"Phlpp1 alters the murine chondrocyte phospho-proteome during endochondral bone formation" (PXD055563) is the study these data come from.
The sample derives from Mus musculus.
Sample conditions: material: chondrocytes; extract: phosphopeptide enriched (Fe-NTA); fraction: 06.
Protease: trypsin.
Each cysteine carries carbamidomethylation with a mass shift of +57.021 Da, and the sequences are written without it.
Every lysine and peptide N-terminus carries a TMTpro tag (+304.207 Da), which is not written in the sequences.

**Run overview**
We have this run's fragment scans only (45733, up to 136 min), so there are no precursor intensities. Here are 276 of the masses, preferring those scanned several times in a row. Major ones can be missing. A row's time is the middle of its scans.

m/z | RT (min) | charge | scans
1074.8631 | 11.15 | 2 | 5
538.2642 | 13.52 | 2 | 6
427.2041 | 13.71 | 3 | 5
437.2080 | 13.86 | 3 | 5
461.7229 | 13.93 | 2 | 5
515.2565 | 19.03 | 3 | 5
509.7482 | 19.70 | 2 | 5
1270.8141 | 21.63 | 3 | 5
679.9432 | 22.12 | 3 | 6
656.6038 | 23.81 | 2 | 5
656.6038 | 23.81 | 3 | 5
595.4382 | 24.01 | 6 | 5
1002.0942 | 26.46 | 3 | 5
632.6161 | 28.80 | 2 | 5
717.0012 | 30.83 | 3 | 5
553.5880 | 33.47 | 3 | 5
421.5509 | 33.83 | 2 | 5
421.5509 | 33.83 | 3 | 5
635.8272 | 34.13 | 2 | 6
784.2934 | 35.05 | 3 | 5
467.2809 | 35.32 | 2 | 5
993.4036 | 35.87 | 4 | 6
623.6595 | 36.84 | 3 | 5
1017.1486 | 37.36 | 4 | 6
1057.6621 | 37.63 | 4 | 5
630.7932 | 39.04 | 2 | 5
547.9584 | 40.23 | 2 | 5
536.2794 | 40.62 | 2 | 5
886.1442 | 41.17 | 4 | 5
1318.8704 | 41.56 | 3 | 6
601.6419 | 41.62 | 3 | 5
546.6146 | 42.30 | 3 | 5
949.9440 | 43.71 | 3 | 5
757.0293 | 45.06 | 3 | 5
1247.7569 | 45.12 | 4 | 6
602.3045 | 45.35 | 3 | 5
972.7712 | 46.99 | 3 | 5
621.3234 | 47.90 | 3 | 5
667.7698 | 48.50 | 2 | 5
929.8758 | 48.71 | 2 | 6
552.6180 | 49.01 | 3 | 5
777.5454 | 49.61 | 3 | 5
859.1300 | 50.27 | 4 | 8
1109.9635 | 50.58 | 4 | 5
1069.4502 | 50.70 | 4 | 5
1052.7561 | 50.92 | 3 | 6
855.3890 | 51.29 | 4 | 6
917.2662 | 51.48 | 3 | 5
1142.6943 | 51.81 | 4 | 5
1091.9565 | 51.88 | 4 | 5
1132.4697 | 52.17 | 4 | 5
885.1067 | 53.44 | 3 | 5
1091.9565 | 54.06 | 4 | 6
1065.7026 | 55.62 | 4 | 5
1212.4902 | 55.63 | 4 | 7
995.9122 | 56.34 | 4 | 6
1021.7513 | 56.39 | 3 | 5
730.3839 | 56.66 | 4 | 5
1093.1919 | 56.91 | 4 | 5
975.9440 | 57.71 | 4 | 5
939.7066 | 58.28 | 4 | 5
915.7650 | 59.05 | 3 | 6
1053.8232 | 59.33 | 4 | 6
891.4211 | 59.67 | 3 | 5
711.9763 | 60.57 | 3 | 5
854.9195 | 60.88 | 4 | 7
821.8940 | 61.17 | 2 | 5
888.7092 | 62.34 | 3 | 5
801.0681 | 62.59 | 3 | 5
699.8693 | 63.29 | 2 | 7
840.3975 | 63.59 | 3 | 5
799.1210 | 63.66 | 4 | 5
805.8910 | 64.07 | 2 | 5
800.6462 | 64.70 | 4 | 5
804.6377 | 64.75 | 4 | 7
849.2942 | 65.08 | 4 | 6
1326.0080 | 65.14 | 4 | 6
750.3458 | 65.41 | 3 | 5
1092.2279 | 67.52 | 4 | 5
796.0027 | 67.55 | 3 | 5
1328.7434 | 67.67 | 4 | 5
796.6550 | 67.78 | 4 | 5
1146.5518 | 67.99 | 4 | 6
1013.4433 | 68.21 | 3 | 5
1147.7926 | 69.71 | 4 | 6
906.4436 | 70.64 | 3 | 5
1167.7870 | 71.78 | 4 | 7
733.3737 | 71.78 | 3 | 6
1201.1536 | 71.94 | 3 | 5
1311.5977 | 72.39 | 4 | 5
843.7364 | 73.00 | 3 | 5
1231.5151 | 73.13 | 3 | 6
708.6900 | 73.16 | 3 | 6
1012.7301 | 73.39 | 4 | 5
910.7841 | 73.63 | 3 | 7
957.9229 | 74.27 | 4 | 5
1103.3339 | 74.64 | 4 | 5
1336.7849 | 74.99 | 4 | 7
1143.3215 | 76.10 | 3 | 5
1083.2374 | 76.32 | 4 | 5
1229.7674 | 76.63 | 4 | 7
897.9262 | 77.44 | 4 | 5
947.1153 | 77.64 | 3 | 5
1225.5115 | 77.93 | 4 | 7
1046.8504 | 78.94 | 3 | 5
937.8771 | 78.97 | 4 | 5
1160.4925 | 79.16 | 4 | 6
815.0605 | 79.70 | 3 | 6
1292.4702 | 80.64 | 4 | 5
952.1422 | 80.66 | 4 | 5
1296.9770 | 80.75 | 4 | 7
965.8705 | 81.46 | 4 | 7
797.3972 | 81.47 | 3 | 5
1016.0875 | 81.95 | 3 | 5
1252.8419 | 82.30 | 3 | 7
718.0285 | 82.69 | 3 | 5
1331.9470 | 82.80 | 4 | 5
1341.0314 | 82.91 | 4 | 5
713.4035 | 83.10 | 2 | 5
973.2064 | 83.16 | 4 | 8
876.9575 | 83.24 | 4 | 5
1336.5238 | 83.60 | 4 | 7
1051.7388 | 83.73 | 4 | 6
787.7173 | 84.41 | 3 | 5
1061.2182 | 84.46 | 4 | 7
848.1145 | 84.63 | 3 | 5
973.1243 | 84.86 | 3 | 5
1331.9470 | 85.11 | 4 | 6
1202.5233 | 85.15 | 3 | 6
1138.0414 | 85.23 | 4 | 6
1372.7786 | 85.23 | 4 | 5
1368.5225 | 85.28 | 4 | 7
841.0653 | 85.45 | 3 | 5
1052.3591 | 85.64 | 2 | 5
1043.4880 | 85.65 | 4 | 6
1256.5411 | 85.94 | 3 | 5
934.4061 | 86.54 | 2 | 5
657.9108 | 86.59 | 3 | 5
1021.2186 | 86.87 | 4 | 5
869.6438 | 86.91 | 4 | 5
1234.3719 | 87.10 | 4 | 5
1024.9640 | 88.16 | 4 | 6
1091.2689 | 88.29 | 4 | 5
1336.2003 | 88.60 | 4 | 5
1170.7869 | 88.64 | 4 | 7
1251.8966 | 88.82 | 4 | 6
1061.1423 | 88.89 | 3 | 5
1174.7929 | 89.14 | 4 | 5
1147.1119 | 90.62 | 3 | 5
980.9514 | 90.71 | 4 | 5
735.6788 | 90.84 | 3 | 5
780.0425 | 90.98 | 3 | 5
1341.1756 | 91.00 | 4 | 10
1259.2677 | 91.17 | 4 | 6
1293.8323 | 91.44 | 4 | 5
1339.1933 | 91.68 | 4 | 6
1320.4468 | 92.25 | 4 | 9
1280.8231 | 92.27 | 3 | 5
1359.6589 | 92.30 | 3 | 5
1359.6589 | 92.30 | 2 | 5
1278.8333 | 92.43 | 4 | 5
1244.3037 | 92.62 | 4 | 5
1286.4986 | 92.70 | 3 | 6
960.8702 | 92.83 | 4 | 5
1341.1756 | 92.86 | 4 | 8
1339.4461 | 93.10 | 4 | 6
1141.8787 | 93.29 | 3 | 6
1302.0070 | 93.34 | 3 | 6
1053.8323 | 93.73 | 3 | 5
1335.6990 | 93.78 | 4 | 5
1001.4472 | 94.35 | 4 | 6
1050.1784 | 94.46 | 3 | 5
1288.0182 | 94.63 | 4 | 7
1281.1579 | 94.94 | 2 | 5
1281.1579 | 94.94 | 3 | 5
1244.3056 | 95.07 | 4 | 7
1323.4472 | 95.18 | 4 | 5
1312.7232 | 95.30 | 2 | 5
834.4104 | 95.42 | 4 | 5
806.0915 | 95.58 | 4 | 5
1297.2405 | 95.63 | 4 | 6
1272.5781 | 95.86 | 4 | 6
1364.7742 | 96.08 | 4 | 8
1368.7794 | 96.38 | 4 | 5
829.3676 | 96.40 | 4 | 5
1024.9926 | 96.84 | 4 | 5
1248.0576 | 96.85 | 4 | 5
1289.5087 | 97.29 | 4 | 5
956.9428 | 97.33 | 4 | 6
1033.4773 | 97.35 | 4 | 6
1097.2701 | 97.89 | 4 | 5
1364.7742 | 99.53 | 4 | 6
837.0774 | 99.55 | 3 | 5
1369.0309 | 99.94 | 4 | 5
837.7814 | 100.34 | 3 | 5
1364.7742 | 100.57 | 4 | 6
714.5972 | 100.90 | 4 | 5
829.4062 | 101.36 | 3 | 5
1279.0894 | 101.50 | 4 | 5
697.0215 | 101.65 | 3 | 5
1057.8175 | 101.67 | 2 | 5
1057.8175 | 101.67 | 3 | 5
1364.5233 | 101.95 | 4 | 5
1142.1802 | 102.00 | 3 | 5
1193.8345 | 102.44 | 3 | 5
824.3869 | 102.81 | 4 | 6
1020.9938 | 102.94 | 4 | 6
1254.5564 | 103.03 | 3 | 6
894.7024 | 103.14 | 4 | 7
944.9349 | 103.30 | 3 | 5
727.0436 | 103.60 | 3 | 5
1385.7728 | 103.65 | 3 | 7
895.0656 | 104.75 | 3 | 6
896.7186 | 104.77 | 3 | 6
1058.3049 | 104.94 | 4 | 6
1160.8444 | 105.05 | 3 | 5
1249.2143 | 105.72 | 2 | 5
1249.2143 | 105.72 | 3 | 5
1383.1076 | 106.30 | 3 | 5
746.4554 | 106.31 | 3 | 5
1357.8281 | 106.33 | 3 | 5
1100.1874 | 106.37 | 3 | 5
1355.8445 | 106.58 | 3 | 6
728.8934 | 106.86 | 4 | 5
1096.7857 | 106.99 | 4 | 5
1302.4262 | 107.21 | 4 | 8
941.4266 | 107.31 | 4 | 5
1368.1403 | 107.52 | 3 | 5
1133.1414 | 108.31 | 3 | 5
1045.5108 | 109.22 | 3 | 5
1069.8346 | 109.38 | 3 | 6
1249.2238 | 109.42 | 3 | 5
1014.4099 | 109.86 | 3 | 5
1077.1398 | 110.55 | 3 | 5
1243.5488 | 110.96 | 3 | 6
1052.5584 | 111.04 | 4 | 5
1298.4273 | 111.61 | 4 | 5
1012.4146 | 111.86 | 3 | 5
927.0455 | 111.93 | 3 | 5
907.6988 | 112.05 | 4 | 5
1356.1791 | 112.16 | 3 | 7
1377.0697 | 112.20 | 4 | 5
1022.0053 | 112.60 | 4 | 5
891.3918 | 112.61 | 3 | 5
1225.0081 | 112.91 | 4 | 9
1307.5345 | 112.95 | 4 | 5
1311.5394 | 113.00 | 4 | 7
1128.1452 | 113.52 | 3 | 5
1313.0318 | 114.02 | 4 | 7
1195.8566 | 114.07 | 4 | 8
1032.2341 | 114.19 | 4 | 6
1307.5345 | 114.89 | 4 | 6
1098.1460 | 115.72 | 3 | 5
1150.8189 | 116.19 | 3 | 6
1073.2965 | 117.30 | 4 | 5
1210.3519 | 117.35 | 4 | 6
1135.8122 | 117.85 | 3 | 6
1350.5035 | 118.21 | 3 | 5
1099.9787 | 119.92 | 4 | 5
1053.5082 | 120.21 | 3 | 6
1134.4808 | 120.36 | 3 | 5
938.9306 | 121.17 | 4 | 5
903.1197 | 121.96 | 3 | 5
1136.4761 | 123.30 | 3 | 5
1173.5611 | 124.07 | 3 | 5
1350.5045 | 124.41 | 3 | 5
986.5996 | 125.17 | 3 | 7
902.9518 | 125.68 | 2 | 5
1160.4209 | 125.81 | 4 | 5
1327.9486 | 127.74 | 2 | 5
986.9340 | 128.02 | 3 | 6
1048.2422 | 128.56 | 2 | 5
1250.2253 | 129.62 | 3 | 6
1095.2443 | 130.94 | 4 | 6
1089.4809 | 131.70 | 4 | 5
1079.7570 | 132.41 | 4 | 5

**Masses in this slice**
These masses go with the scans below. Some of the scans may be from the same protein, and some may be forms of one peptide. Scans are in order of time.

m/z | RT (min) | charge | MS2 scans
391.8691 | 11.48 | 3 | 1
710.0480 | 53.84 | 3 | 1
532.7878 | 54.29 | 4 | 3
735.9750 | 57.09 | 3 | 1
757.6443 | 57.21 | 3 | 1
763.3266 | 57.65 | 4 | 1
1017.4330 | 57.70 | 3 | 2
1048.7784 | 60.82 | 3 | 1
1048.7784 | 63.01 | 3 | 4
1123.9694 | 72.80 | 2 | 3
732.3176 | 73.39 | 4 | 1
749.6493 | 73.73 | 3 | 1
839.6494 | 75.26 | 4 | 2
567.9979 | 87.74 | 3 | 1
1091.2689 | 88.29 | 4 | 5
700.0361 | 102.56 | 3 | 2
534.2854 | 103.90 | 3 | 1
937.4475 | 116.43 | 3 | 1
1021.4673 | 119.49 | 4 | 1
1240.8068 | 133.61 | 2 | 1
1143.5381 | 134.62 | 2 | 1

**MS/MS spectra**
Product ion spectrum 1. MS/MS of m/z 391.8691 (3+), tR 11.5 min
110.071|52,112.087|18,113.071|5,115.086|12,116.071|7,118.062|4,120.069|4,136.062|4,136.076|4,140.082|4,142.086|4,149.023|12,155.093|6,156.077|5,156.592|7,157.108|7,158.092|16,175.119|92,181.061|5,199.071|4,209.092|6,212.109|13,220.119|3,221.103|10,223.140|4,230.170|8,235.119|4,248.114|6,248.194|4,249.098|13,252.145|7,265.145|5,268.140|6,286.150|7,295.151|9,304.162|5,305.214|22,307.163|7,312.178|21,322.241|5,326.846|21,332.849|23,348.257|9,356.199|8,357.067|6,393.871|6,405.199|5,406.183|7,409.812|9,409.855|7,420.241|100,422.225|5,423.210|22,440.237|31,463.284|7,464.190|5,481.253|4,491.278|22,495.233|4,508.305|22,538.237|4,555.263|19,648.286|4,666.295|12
Matches:
- DAQDQHR (99%)
Labelled peaks:
110.071,immonium H
112.087,immonium R-NH3
156.592,y2²⁺
157.108,y1-H2O
158.092,y1-NH3
175.119,y1
212.109,y3-NH3²⁺
295.151,y2-NH3
305.214,cleaved tag
312.178,y2
420.241,b1
422.225,y3-H2O
423.210,y3-NH3
440.237,y3
463.284,a2
491.278,b2
538.237,y4-NH3
555.263,y4
666.295,y5-NH3

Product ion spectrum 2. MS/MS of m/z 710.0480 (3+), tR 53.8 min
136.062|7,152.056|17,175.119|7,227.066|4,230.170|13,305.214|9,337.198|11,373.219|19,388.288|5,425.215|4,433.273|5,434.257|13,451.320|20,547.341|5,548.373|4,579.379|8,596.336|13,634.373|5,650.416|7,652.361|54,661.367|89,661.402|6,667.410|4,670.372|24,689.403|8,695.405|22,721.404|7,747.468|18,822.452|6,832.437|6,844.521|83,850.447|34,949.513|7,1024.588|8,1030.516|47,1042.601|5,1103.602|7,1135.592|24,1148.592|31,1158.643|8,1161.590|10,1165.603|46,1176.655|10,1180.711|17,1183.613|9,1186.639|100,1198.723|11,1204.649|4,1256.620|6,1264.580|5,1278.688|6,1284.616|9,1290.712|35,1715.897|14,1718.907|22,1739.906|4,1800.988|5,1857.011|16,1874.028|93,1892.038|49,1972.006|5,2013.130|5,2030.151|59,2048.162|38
Matches:
- ELSSEPRT(+79.97)PPAQK (99%)
Labelled peaks:
305.214,cleaved tag
434.257,b1
451.320,y1
547.341,b2
579.379,y2
634.373,b3
650.416,y3
721.404,b4
747.468,y4
822.452,a5
832.437,b5-H2O
844.521,y5
850.447,b5
1103.602,b7
1180.711,y8-H3PO4
1186.639,b8-H3PO4
1256.620,a8
1278.688,y8
1284.616,b8

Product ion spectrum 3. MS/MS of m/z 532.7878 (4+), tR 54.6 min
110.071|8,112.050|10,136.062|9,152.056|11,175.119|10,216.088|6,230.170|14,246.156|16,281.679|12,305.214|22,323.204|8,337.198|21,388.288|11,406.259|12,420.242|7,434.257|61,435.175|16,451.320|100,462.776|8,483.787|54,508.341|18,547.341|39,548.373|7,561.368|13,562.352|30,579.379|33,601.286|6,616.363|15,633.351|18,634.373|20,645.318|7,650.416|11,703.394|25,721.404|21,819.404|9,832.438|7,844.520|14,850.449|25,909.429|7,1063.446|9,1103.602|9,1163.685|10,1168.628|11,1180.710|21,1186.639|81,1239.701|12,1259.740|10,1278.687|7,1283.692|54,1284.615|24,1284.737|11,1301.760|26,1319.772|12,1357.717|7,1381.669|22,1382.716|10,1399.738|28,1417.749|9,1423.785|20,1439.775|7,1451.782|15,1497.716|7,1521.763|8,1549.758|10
The same neutral mass as scan 2, at another charge. Shared peaks include scan 2's b5, b7, b8, y1, y2, y3, y5 and y8.
Matches:
- ELSSEPRT(+79.97)PPAQK (99%)
Labelled peaks:
281.679,y2-NH3²⁺
305.214,cleaved tag
406.259,a1
434.257,b1
435.175,int(PRT(+79.97))
451.320,y1
547.341,b2
561.368,y2-H2O
562.352,y2-NH3
579.379,y2
616.363,b3-H2O
634.373,b3
650.416,y3
703.394,b4-H2O
721.404,b4
832.438,b5-H2O
844.520,y5
850.449,b5
1103.602,b7
1180.710,y8-H3PO4
1186.639,b8-H3PO4
1278.687,y8
1283.692,b9-H3PO4
1284.615,b8
1381.669,b9
1451.782,b11-H3PO4
1521.763,a11
1549.758,b11

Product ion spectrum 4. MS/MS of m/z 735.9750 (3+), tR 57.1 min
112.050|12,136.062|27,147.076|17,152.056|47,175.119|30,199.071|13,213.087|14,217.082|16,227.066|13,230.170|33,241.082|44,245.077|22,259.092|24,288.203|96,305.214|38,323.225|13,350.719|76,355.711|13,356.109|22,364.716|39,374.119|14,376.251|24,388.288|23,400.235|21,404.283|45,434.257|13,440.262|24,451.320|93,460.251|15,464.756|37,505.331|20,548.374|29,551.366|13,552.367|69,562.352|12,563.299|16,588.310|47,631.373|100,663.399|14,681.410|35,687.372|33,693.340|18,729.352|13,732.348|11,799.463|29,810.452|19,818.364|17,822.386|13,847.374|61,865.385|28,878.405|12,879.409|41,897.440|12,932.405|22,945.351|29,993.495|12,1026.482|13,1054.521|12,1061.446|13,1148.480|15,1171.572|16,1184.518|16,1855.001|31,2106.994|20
Matches:
- ADS(+79.97)DGDLSENDDGAGDLR (99%)
Labelled peaks:
175.119,y1
288.203,y2
305.214,cleaved tag
376.251,b1
460.251,y4
588.310,y6
732.348,b5-H3PO4
818.364,y8
847.374,b6-H3PO4
932.405,y9
945.351,b6
1061.446,y10
1148.480,y11

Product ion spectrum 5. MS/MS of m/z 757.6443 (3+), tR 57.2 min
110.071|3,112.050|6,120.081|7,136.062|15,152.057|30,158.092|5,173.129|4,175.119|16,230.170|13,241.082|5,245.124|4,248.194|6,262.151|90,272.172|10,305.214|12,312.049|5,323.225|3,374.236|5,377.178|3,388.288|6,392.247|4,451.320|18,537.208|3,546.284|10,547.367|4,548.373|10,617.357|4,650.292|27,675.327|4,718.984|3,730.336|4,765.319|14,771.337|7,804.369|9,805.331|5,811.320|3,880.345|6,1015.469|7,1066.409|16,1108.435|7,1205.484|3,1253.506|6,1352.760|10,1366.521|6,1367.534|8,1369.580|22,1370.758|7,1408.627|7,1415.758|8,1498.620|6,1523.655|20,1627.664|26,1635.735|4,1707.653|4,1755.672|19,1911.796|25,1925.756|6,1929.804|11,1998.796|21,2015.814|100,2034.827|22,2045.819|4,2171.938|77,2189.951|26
Matches:
- S(+79.97)GDEEFRGEDDLCDSR (99%)
Labelled peaks:
120.081,immonium F
158.092,y1-NH3
175.119,y1
245.124,y2-NH3
262.151,y2
305.214,cleaved tag
377.178,y3
537.208,y4
546.284,b3-H3PO4
650.292,y5
675.327,b4-H3PO4
765.319,y6
804.369,b5-H3PO4
805.331,y13-H2O²⁺
811.320,b11²⁺
880.345,y7
1066.409,y9
1205.484,y10-NH3
1369.580,y11
1408.627,b10-H3PO4
1498.620,y12
1523.655,b11-H3PO4
1627.664,y13
1911.796,b14-H3PO4

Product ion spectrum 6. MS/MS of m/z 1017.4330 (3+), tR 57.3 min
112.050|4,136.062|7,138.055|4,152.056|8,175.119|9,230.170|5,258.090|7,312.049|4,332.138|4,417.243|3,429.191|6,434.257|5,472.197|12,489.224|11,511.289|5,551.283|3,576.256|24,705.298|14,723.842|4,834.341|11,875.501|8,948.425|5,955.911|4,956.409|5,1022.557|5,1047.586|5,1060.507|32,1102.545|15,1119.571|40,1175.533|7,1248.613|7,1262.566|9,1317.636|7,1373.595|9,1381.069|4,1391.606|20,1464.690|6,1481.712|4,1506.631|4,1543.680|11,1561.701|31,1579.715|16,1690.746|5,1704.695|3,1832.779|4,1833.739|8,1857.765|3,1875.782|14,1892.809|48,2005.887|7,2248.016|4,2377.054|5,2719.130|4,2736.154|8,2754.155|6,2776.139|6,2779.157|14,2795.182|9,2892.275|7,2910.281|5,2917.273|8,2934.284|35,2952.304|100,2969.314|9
Matches:
- EREREDES(+79.97)EDESDILEESPCGR (99%)
Labelled peaks:
175.119,y1
258.090,int(PC)
434.257,b1
472.197,y4-NH3
489.224,y4
551.283,b6-H2O²⁺
576.256,y5
705.298,y6
723.842,b9-H3PO4²⁺
834.341,y7
875.501,b4
1060.507,y9
1102.545,b6-NH3
1119.571,b6
1175.533,y10
1248.613,b7
1262.566,y11
1317.636,b8-H3PO4
1373.595,y12-H2O
1391.606,y12
1506.631,y13
1561.701,b10-H3PO4
1690.746,b11-H3PO4
1704.695,y15-H3PO4
1833.739,y16-H3PO4
1892.809,b13-H3PO4
2005.887,b14-H3PO4
2248.016,b16-H3PO4
2377.054,b17-H3PO4

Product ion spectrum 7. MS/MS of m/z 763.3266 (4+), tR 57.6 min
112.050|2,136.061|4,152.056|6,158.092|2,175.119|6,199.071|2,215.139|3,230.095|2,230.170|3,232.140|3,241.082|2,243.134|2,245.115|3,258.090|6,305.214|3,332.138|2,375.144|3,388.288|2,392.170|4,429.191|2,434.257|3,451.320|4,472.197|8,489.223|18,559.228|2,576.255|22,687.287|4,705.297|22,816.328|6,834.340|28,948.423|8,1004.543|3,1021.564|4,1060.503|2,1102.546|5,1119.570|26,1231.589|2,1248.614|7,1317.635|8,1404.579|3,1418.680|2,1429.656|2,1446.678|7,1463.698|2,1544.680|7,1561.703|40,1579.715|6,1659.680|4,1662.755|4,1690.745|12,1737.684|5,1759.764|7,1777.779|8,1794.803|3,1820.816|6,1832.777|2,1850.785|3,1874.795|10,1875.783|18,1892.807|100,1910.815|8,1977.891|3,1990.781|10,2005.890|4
Same neutral mass as scan 6, in a different charge state and at about the same time. The peaks in common include scan 6's b6, b7, y1, y4, y5, y6, y7 and y9.
Matches:
- EREREDES(+79.97)EDESDILEESPCGR (95%)
Labelled peaks:
158.092,y1-NH3
175.119,y1
215.139,int(LE-CO)
230.095,int(PC-CO)
232.140,y2
243.134,int(LE)
245.115,y4²⁺
258.090,int(PC)
305.214,cleaved tag
375.144,y3-NH3
392.170,y3
434.257,b1
472.197,y4-NH3
489.223,y4
559.228,y5-NH3
576.255,y5
687.287,y6-H2O
705.297,y6
816.328,y7-H2O
834.340,y7
1004.543,b5
1060.503,y9
1102.546,b6-NH3
1119.570,b6
1231.589,b7-NH3
1248.614,b7
1317.635,b8-H3PO4
1446.678,b9-H3PO4
1561.703,b10-H3PO4
1659.680,b10
1690.745,b11-H3PO4
1777.779,b12-H3PO4
1892.807,b13-H3PO4
1990.781,b13
2005.890,b14-H3PO4

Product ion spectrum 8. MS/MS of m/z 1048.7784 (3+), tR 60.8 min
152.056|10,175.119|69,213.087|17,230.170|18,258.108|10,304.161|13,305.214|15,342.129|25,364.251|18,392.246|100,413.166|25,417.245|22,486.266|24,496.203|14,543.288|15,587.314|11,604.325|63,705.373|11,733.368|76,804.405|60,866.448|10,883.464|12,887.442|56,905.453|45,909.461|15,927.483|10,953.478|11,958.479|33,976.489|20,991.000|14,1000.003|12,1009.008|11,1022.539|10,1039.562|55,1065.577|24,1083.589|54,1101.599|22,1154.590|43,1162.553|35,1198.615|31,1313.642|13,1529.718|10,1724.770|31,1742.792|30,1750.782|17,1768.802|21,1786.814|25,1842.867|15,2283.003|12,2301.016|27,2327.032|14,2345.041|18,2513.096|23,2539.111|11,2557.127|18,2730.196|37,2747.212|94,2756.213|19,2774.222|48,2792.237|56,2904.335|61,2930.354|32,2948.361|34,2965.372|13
Matches:
- SPDEATAADQES(+79.97)EDDLSASRTS(+79.97)LER (70%)
- SPDEATAADQESEDDLSAS(+79.97)RTS(+79.97)LER (10%)
- SPDEATAADQESEDDLS(+79.97)ASRTS(+79.97)LER (10%)
The site of the modification is ambiguous.
Labelled peaks for the first candidate:
175.119,y1
258.108,int(AAD)
304.161,y2
305.214,cleaved tag
342.129,int(PDE)
364.251,a1
392.246,b1
413.166,int(PDEA)
417.245,y3
486.266,y4-H3PO4
587.314,y5-H3PO4
604.325,b3
705.373,a4
733.368,b4
804.405,b5
887.442,b6-H2O
905.453,b6
958.479,b7-H2O
976.489,b7
1101.599,y10-H3PO4
1162.553,b9

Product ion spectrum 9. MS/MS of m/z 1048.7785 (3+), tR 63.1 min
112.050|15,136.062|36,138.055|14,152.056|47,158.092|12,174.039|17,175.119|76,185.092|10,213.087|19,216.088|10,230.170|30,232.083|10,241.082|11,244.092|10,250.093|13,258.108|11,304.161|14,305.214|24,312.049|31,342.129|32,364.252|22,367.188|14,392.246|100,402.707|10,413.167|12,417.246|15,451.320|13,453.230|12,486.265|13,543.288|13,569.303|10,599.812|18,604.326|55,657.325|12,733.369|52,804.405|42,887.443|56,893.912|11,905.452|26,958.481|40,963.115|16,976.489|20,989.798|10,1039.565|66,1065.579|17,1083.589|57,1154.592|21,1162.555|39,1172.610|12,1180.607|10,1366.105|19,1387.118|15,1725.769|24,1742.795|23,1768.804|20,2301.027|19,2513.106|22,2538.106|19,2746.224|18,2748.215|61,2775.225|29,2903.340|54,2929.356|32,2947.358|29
Matches:
- SPDEATAADQESEDDLSAS(+79.97)RTS(+79.97)LER (30%)
- SPDEATAADQESEDDLS(+79.97)ASRTS(+79.97)LER (15%)
- SPDEATAADQES(+79.97)EDDLSASRTS(+79.97)LER (15%)
- SPDEATAADQESEDDLSASRT(+79.97)S(+79.97)LER (15%)
- something unlisted (25%)
The site of the modification is ambiguous.
Labelled peaks for the first candidate:
158.092,y1-NH3
175.119,y1
258.108,int(AAD)
304.161,y2
305.214,cleaved tag
342.129,int(PDE)
364.252,a1
392.246,b1
413.167,int(PDEA)
417.246,y3
486.265,y4-H3PO4
604.326,b3
733.369,b4
804.405,b5
887.443,b6-H2O
905.452,b6
958.481,b7-H2O
976.489,b7
1162.555,b9

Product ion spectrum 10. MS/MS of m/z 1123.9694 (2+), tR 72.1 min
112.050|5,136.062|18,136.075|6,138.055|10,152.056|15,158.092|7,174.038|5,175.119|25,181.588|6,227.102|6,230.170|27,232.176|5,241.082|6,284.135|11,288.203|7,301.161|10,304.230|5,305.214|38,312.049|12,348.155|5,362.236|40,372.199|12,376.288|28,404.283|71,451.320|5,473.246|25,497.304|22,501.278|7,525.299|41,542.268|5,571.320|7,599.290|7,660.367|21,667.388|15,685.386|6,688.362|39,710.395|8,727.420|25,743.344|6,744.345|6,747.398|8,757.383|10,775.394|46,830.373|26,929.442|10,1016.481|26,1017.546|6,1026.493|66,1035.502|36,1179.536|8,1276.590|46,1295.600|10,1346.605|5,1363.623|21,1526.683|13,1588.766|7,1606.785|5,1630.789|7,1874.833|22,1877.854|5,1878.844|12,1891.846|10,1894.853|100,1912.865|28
Matches:
- GYYSPYSVS(+79.97)GSGSTAGS(+79.97)R (30%)
- GYYSPYS(+79.97)VSGSGSTAGS(+79.97)R (30%)
- GYYSPYSVSGS(+79.97)GSTAGS(+79.97)R (20%)
- GYYSPYSVSGSGS(+79.97)TAGS(+79.97)R (15%)
The site of the modification is ambiguous.
Labelled peaks for the first candidate:
136.075,immonium Y
158.092,y1-NH3
175.119,y1
301.161,y3-H3PO4
305.214,cleaved tag
348.155,int(YSP)
362.236,b1
372.199,y4-H3PO4
473.246,y5-H3PO4
497.304,a2
525.299,b2
660.367,a3
688.362,b3
747.398,a4
757.383,b4-H2O
775.394,b4
1035.502,b6

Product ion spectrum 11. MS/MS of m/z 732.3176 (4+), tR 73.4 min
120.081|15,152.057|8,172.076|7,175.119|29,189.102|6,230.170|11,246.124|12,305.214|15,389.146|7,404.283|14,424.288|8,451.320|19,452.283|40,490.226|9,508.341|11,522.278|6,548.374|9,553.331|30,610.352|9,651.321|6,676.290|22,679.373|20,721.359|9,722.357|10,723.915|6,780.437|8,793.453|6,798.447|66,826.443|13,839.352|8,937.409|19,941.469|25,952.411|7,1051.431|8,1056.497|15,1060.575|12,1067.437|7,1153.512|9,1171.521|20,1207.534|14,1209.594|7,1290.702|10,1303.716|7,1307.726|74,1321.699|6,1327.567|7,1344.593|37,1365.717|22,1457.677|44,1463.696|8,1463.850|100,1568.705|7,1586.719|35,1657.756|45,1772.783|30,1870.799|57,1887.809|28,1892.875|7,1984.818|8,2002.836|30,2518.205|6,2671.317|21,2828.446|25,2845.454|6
Matches:
- FTGS(+79.97)FDDDAEIHRDPYGEEADR (99%)
Labelled peaks:
120.081,immonium F
175.119,y1
305.214,cleaved tag
424.288,a1
452.283,b1
490.226,y4
522.278,int(IHRD)
553.331,b2
610.352,b3
676.290,y6
679.373,b4-H3PO4
826.443,b5-H3PO4
839.352,y7
941.469,b6-H3PO4
1051.431,y9
1056.497,b7-H3PO4
1171.521,b8-H3PO4
1207.534,y10
1327.567,y11-NH3
1344.593,y11
1457.677,y12
1568.705,y13-H2O
1586.719,y13
1657.756,y14
1772.783,y15
1870.799,y16-NH3
1887.809,y16
1892.875,b14-H3PO4
1984.818,y17-H2O
2002.836,y17

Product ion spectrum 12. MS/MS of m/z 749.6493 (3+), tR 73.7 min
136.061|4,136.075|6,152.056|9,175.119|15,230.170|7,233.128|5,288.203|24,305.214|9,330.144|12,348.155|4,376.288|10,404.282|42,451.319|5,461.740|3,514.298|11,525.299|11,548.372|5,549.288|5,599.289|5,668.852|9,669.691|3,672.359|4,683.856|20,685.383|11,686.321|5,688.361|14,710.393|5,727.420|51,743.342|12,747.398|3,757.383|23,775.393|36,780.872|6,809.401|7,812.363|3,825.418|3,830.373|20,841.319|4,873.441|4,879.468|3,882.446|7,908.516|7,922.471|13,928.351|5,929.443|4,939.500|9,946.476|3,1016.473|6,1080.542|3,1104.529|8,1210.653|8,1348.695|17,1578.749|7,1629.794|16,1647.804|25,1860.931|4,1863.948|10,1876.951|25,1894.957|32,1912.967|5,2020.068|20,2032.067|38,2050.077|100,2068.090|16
Matches:
- GYYSPYSVSGSGS(+79.97)TAGS(+79.97)R (15%)
- GYYSPYSVSGS(+79.97)GSTAGS(+79.97)R (15%)
- GYYSPYSVSGS(+79.97)GS(+79.97)TAGSR (15%)
- GYYSPYSVSGSGS(+79.97)T(+79.97)AGSR (10%)
- something unlisted (45%)
The site of the modification is ambiguous.
Labelled peaks for the first candidate:
136.075,immonium Y
175.119,y1
305.214,cleaved tag
525.299,b2
688.361,b3
747.398,a4
757.383,b4-H2O
775.393,b4
841.319,y9-H3PO4
928.351,y10-H3PO4
1104.529,b7-H2O
1578.749,b13-H3PO4

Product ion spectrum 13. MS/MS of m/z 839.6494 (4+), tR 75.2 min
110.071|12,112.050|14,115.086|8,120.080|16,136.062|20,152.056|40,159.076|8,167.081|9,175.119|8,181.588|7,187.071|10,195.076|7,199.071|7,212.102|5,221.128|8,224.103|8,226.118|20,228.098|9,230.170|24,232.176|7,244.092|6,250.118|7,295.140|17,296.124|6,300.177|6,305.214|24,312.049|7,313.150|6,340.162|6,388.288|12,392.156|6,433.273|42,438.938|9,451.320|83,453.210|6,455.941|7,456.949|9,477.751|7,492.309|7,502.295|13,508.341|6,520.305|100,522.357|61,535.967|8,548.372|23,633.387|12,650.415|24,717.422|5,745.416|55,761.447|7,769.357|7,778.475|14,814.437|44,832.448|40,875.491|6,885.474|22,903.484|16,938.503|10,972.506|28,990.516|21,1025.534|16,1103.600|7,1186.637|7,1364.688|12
Matches:
- QSPQSASLTFGEGTES(+79.97)PGGQSCQQAK (75%)
- QSPQSASLT(+79.97)FGEGTESPGGQSCQQAK (15%)
- QSPQSASLTFGEGT(+79.97)ESPGGQSCQQAK (10%)
The site of the modification is ambiguous.
Labelled peaks for the first candidate:
120.080,immonium F
159.076,int(SA)
187.071,int(GE)
212.102,int(PGG)
226.118,int(PQ)
244.092,int(GEG)
295.140,int(SPQ-H2O)
305.214,cleaved tag
313.150,int(SPQ)
340.162,int(PGGQ)
433.273,b1
451.320,y1
492.309,a2
502.295,b2-H2O
520.305,b2
522.357,y2
633.387,y3-NH3
650.415,y3
717.422,a4
745.416,b4
761.447,y4-NH3
778.475,y4
814.437,b5-H2O
832.448,b5
875.491,a6
885.474,b6-H2O
903.484,b6
938.503,y5
972.506,b7-H2O
990.516,b7
1025.534,y6
1103.600,b8
1186.637,b9-H2O
1364.688,y10

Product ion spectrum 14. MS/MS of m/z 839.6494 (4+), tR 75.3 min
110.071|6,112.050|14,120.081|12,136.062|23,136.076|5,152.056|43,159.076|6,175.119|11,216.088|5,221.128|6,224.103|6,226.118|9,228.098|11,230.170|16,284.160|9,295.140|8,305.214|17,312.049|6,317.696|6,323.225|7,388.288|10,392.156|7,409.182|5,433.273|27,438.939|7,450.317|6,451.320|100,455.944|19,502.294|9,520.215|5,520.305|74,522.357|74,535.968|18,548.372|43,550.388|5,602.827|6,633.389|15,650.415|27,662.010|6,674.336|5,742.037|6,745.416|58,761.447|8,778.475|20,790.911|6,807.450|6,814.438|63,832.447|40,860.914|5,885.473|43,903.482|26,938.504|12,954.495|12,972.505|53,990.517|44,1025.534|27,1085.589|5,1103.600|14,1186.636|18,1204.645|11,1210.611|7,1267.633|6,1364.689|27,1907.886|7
Matches:
- QSPQSASLTFGEGTES(+79.97)PGGQSCQQAK (85%)
- QSPQSASLTFGEGT(+79.97)ESPGGQSCQQAK (15%)
The site of the modification is ambiguous.
Labelled peaks for the first candidate:
120.081,immonium F
159.076,int(SA)
226.118,int(PQ)
305.214,cleaved tag
433.273,b1
451.320,y1
502.294,b2-H2O
520.305,b2
522.357,y2
633.389,y3-NH3
650.415,y3
674.336,y10-NH3²⁺
745.416,b4
761.447,y4-NH3
778.475,y4
814.438,b5-H2O
832.447,b5
860.914,y14-H3PO4²⁺
885.473,b6-H2O
903.482,b6
938.504,y5
972.505,b7-H2O
990.517,b7
1025.534,y6
1085.589,b8-H2O
1103.600,b8
1186.636,b9-H2O
1204.645,b9
1210.611,y8
1267.633,y9
1364.689,y10

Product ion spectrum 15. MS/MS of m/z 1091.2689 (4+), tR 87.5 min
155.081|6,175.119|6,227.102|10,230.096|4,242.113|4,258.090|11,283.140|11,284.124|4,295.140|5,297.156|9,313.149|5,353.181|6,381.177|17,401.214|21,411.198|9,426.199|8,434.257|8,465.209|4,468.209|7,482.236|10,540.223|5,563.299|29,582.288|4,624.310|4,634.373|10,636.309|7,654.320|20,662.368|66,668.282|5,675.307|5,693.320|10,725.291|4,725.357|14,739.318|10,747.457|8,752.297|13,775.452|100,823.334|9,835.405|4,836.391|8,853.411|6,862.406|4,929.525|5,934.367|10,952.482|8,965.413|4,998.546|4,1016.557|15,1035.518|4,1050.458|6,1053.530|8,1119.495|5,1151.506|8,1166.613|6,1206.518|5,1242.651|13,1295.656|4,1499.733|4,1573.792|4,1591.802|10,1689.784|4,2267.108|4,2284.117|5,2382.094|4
Matches:
- EEVIPGSPEPCPGQQAPGPEPSQPAQELTVQAPSS(+79.97)PER (85%)
- EEVIPGSPEPCPGQQAPGPEPSQPAQELTVQAPS(+79.97)SPER (15%)
The site of the modification is ambiguous.
Labelled peaks for the first candidate:
155.081,int(PG)
175.119,y1
227.102,int(PE)
230.096,int(PC-CO)
242.113,int(PGS)
258.090,int(PC)
283.140,int(PGQ)
284.124,int(GPE)
295.140,int(PSQ-H2O)
297.156,int(QAP)
313.149,int(PSQ)
381.177,int(PGPE)
401.214,y3
411.198,int(PGQQ)
426.199,int(PAQE)
434.257,b1
468.209,int(PGSPE)
482.236,int(PGQQA)
540.223,int(PCPGQ)
563.299,b2
634.373,a3
654.320,y6-H3PO4
662.368,b3
668.282,int(PCPGQQ)
725.357,y7-H3PO4
747.457,a4
752.297,y6
775.452,b4
823.334,y7
836.391,y15-H2O²⁺
853.411,y8-H3PO4
929.525,b6
934.367,y8-NH3
952.482,y9-H3PO4
998.546,b7-H2O
1016.557,b7
1050.458,y9
1053.530,y10-H3PO4
1151.506,y10
1166.613,y11-H3PO4
1242.651,b9
1295.656,y12-H3PO4
1499.733,b11
1591.802,y15-H3PO4
1689.784,y15
2284.117,y22-H3PO4
2382.094,y22

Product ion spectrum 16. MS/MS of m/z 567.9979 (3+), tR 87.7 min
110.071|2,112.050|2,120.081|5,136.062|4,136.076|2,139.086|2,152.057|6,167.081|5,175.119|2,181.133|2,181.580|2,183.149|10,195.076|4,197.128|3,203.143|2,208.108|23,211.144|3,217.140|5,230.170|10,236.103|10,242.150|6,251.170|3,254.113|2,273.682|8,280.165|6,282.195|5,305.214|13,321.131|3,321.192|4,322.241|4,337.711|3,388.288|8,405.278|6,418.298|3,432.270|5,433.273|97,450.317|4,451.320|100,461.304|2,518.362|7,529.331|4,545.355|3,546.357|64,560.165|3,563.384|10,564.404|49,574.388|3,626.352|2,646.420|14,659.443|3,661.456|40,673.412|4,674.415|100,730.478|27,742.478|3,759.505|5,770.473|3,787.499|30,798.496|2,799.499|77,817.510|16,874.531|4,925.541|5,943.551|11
Matches:
- QLQLSS(+79.97)PLK (98%)
Labelled peaks:
183.149,int(PL-CO)
211.144,int(PL)
242.150,int(LQ)
305.214,cleaved tag
405.278,a1
433.273,b1
451.320,y1
518.362,a2
529.331,b2-NH3
546.357,b2
564.404,y2
626.352,y8-H2O²⁺
646.420,a3
661.456,y3
674.415,b3
730.478,y4-H3PO4
759.505,a4
770.473,b4-NH3
787.499,b4
817.510,y5-H3PO4
874.531,b5
943.551,b6-H3PO4

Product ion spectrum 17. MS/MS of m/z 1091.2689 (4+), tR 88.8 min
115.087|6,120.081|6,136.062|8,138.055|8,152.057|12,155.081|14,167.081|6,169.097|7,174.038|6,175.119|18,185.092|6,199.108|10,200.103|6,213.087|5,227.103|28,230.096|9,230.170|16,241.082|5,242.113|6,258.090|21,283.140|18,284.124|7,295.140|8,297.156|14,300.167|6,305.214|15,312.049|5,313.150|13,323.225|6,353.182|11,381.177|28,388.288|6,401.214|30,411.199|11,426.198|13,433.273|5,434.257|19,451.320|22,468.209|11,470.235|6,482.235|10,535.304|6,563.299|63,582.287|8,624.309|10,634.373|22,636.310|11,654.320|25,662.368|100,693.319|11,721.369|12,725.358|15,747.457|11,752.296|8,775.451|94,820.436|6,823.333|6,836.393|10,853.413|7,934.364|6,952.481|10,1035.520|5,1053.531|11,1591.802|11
The same precursor as scan 15. Shared peaks include scan 15's b1, b2, b3, b4, y1, y3, y6 and y7.
Matches:
- EEVIPGSPEPCPGQQAPGPEPSQPAQELTVQAPSS(+79.97)PER (90%)
Labelled peaks:
155.081,int(PG)
167.081,int(SP-H2O)
169.097,int(AP)
175.119,y1
185.092,int(SP)
199.108,int(PE-CO)
200.103,int(QA)
227.103,int(PE)
230.096,int(PC-CO)
242.113,int(PGS)
258.090,int(PC)
283.140,int(PGQ)
284.124,int(GPE)
295.140,int(PSQ-H2O)
297.156,int(QAP)
305.214,cleaved tag
313.150,int(PSQ)
381.177,int(PGPE)
401.214,y3
411.199,int(PGQQ)
426.198,int(PAQE)
434.257,b1
468.209,int(PGSPE)
470.235,y4-H3PO4
482.235,int(PGQQA)
535.304,a2
563.299,b2
634.373,a3
654.320,y6-H3PO4
662.368,b3
725.358,y7-H3PO4
747.457,a4
752.296,y6
775.451,b4
823.333,y7
836.393,y15-H2O²⁺
853.413,y8-H3PO4
934.364,y8-NH3
952.481,y9-H3PO4
1053.531,y10-H3PO4
1591.802,y15-H3PO4

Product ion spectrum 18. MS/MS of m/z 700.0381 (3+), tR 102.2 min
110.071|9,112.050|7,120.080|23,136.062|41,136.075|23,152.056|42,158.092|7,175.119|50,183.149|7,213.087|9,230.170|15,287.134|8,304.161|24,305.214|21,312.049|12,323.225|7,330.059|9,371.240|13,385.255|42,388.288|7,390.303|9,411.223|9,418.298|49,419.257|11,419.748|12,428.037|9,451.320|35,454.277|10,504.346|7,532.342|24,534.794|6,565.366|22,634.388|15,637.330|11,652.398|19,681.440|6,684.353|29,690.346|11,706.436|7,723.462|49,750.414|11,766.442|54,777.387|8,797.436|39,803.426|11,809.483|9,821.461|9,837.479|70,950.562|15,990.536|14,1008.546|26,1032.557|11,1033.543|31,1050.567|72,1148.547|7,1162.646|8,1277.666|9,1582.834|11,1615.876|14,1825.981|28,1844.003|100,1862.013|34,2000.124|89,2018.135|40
Matches:
- IFSNALPDDLRS(+79.97)PIR (99%)
Labelled peaks:
120.080,immonium F
158.092,y1-NH3
175.119,y1
213.087,int(PD)
305.214,cleaved tag
385.255,y3
390.303,a1
411.223,y6²⁺
418.298,b1
419.748,y7-H3PO4²⁺
454.277,y4-H3PO4
565.366,b2
634.388,b3-H2O
652.398,b3
690.346,y5-H2O
723.462,y6-H3PO4
766.442,b4
803.426,y6-H2O
809.483,a5
837.479,b5
950.562,b6
1050.567,y9-H3PO4
1148.547,y9
1162.646,b8
1277.666,b9
1582.834,y14-H3PO4
1615.876,b12-H3PO4

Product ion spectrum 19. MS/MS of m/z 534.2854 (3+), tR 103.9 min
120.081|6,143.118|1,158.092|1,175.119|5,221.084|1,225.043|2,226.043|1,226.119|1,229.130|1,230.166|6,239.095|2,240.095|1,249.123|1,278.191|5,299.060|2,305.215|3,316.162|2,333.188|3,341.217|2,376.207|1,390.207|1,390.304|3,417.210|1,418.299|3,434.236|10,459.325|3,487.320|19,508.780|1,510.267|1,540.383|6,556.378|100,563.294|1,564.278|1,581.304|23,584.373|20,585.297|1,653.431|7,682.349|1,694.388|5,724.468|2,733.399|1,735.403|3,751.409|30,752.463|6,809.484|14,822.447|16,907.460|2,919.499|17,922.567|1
Matches:
- LS(+79.97)PPAGLFTSAR (99%)
Labelled peaks:
120.081,immonium F
158.092,y1-NH3
175.119,y1
226.119,int(PAG)
229.130,y2-NH3
249.123,int(FT)
305.215,cleaved tag
316.162,y3-NH3
333.188,y3
376.207,y7²⁺
390.304,a1
417.210,y4-NH3
418.299,b1
434.236,y4
487.320,b2-H3PO4
508.780,y10²⁺
563.294,y5-H2O
564.278,y5-NH3
581.304,y5
584.373,b3-H3PO4
585.297,b2
682.349,b3
694.388,y6
733.399,y7-H2O
751.409,y7
752.463,b5-H3PO4
809.484,b6-H3PO4
822.447,y8
907.460,b6
919.499,y9
922.567,b7-H3PO4

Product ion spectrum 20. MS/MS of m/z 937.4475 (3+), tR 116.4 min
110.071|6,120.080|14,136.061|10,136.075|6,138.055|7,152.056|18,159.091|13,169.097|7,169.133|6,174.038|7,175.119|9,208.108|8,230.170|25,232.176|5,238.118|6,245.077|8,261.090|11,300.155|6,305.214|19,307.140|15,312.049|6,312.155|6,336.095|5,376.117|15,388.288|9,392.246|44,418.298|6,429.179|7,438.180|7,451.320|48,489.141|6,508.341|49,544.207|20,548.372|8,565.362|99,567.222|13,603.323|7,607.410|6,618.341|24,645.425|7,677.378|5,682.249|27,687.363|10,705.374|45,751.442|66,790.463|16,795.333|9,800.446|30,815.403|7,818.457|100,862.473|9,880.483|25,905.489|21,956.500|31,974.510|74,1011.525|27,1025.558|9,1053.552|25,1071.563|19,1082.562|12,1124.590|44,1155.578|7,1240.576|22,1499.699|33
Matches:
- SPESLSS(+79.97)PAMEDLAMEWGGK (98%)
Labelled peaks:
159.091,immonium W
169.097,int(PA)
245.077,int(ED)
261.090,int(ME)
300.155,int(DLA)
305.214,cleaved tag
336.095,int(S(+79.97)PA)
376.117,int(MED)
392.246,b1
429.179,int(PAME)
451.320,y1
508.341,y2
544.207,int(PAMED)
565.362,y3
618.341,b3
677.378,a4
687.363,b4-H2O
705.374,b4
751.442,y4
790.463,a5
800.446,b5-H2O
818.457,b5
862.473,y5-H2O
880.483,y5
905.489,b6
974.510,b7-H3PO4
1011.525,y6
1071.563,b8-H3PO4
1082.562,y7
1240.576,b9

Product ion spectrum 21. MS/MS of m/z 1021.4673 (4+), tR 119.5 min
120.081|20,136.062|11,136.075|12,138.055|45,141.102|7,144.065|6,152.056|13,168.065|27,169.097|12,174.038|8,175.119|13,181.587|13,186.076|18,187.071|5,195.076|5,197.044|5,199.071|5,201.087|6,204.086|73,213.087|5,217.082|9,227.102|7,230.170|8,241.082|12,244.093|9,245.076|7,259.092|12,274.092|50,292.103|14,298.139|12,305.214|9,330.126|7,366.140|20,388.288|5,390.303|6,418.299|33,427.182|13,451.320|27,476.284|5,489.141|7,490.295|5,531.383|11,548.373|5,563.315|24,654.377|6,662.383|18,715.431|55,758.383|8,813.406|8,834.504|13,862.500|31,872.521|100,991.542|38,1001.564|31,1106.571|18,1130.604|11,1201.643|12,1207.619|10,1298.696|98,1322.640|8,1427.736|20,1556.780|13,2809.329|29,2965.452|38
Matches:
- LIS(+79.97)DFEDTDGEGGAYTDNELEEPAEEPLVSSITR (99%)
Labelled peaks:
120.081,immonium F
136.075,immonium Y
141.102,int(PA-CO)
169.097,int(PA)
175.119,y1
187.071,int(GE)
199.071,int(DT-H2O)
201.087,int(AE)
217.082,int(DT)
227.102,int(EP)
241.082,int(EE-H2O)
244.093,int(NE)
245.076,int(ED)
259.092,int(EE)
298.139,int(EPA)
305.214,cleaved tag
390.303,a1
418.299,b1
427.182,int(EEPA)
476.284,y4
531.383,b2
563.315,y5
662.383,y6
715.431,b4-H3PO4
813.406,b4
862.500,b5-H3PO4
872.521,y8
991.542,b6-H3PO4
1001.564,y9
1106.571,b7-H3PO4
1130.604,y10
1201.643,y11
1207.619,b8-H3PO4
1298.696,y12
1322.640,b9-H3PO4
1427.736,y13
1556.780,y14

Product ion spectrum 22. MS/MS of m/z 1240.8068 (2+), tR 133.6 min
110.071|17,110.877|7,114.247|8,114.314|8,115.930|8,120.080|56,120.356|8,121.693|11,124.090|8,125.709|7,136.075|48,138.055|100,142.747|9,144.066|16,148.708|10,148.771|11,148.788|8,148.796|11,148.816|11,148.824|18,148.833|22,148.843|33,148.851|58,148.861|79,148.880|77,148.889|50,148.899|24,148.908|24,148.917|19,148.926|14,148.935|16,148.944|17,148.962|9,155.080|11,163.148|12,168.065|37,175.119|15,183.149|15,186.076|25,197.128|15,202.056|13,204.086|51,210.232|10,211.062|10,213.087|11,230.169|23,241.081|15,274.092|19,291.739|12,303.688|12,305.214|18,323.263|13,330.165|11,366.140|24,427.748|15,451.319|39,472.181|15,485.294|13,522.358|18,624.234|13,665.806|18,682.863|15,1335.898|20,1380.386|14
Matches: no reliable match

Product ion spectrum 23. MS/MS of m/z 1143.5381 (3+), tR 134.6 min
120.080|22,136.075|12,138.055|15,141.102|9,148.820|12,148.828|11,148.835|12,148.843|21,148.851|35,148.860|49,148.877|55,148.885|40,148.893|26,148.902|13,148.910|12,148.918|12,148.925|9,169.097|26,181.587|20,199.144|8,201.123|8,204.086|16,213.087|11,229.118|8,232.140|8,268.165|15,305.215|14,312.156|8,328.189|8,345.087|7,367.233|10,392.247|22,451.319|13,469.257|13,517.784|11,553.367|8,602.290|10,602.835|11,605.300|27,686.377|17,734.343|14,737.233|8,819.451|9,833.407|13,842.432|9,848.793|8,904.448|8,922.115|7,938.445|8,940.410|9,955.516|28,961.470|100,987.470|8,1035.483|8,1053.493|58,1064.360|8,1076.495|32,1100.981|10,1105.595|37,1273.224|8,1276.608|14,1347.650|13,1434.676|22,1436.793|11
Matches:
- SPS(+79.97)QS(+79.97)SLPAVVVETFSATVN(+0.98)GAVEGSAGTGR as its M+1 isotope (90%)
Labelled peaks:
120.080,immonium F
232.140,y2
268.165,int(PAV)
305.215,cleaved tag
328.189,int(VVE)
367.233,int(PAVV)
392.247,b1
605.300,y7
686.377,b4-H3PO4
734.343,y8
833.407,y9
904.448,y10
940.410,b6-H3PO4
961.470,y11
1053.493,b7-H3PO4
1076.495,y12
1276.608,y14
1347.650,y15
1434.676,y16

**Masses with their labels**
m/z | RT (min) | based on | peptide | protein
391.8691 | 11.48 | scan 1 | DAQDQHR | Sec16a
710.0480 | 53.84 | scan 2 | ELSSEPRT(+79.97)PPAQK | Map1a
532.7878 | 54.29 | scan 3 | ELSSEPRT(+79.97)PPAQK | Map1a
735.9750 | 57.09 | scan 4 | ADS(+79.97)DGDLSENDDGAGDLR | Akap8
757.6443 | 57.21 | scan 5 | S(+79.97)GDEEFRGEDDLCDSR | Akap8
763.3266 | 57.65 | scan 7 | EREREDES(+79.97)EDESDILEESPCGR | Nrbp2
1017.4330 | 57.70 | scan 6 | EREREDES(+79.97)EDESDILEESPCGR | Nrbp2
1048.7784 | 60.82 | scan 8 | SPDEATAADQES(+79.97)EDDLSASRTS(+79.97)LER (site uncertain) | Farp1
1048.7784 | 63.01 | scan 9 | SPDEATAADQESEDDLSAS(+79.97)RTS(+79.97)LER (only a guess) | Farp1, if the peptide is right
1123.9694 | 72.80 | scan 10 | GYYSPYSVS(+79.97)GSGSTAGS(+79.97)R (site uncertain) | Plec
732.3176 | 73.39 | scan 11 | FTGS(+79.97)FDDDAEIHRDPYGEEADR | Sec16a
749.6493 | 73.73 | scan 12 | GYYSPYSVSGSGS(+79.97)TAGS(+79.97)R (only a guess) | Plec, if the peptide is right
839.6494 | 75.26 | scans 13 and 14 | QSPQSASLTFGEGTES(+79.97)PGGQSCQQAK (site uncertain) | Farp1
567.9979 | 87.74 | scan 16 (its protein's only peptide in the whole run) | QLQLSS(+79.97)PLK | Mbd1 (rests on one peptide)
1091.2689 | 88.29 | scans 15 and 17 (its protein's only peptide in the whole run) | EEVIPGSPEPCPGQQAPGPEPSQPAQELTVQAPSS(+79.97)PER | Ccdc86 (rests on one peptide)
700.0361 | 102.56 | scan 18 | IFSNALPDDLRS(+79.97)PIR | Nrbp2
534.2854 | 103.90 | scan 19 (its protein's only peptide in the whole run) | LS(+79.97)PPAGLFTSAR | Stat5a (rests on one peptide)
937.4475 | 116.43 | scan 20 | SPESLSS(+79.97)PAMEDLAMEWGGK | Map1a
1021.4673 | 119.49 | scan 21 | LIS(+79.97)DFEDTDGEGGAYTDNELEEPAEEPLVSSITR | Tjp2
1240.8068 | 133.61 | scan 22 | not assigned | -
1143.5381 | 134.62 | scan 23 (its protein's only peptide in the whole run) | SPS(+79.97)QS(+79.97)SLPAVVVETFSATVN(+0.98)GAVEGSAGTGR as its M+1 isotope | a variant or close relative of Bin1 (rests on one peptide)

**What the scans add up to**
- Scans 1 and 11: 2 peptides of Protein transport protein Sec16A (Sec16a, E9QAT4). These scans cover residues 1065-1071 and 1339-1360 of its 2357 residues.
- Scans 2, 3 and 20: 2 peptides of Microtubule-associated protein 1A (Map1a, Q9QYR6). These scans cover residues 497-509 and 1310-1329 of its 2776 residues.
- Scans 4 and 5: 2 peptides of A-kinase anchor protein 8 (Akap8, Q9DBR0). These scans cover residues 318-351 of its 687 residues.
- Scans 6, 7 and 18: 2 peptides of Nuclear receptor-binding protein 2 (Nrbp2, Q91V36). These scans cover residues 13-34 and 196-210 of its 499 residues.
- Scans 8, 13 and 14: 2 peptides of FERM, ARHGEF and pleckstrin domain-containing protein 1 (Farp1, F8VPU2). These scans cover residues 388-413 and 881-905 of its 1048 residues. Scan 9 may belong here too.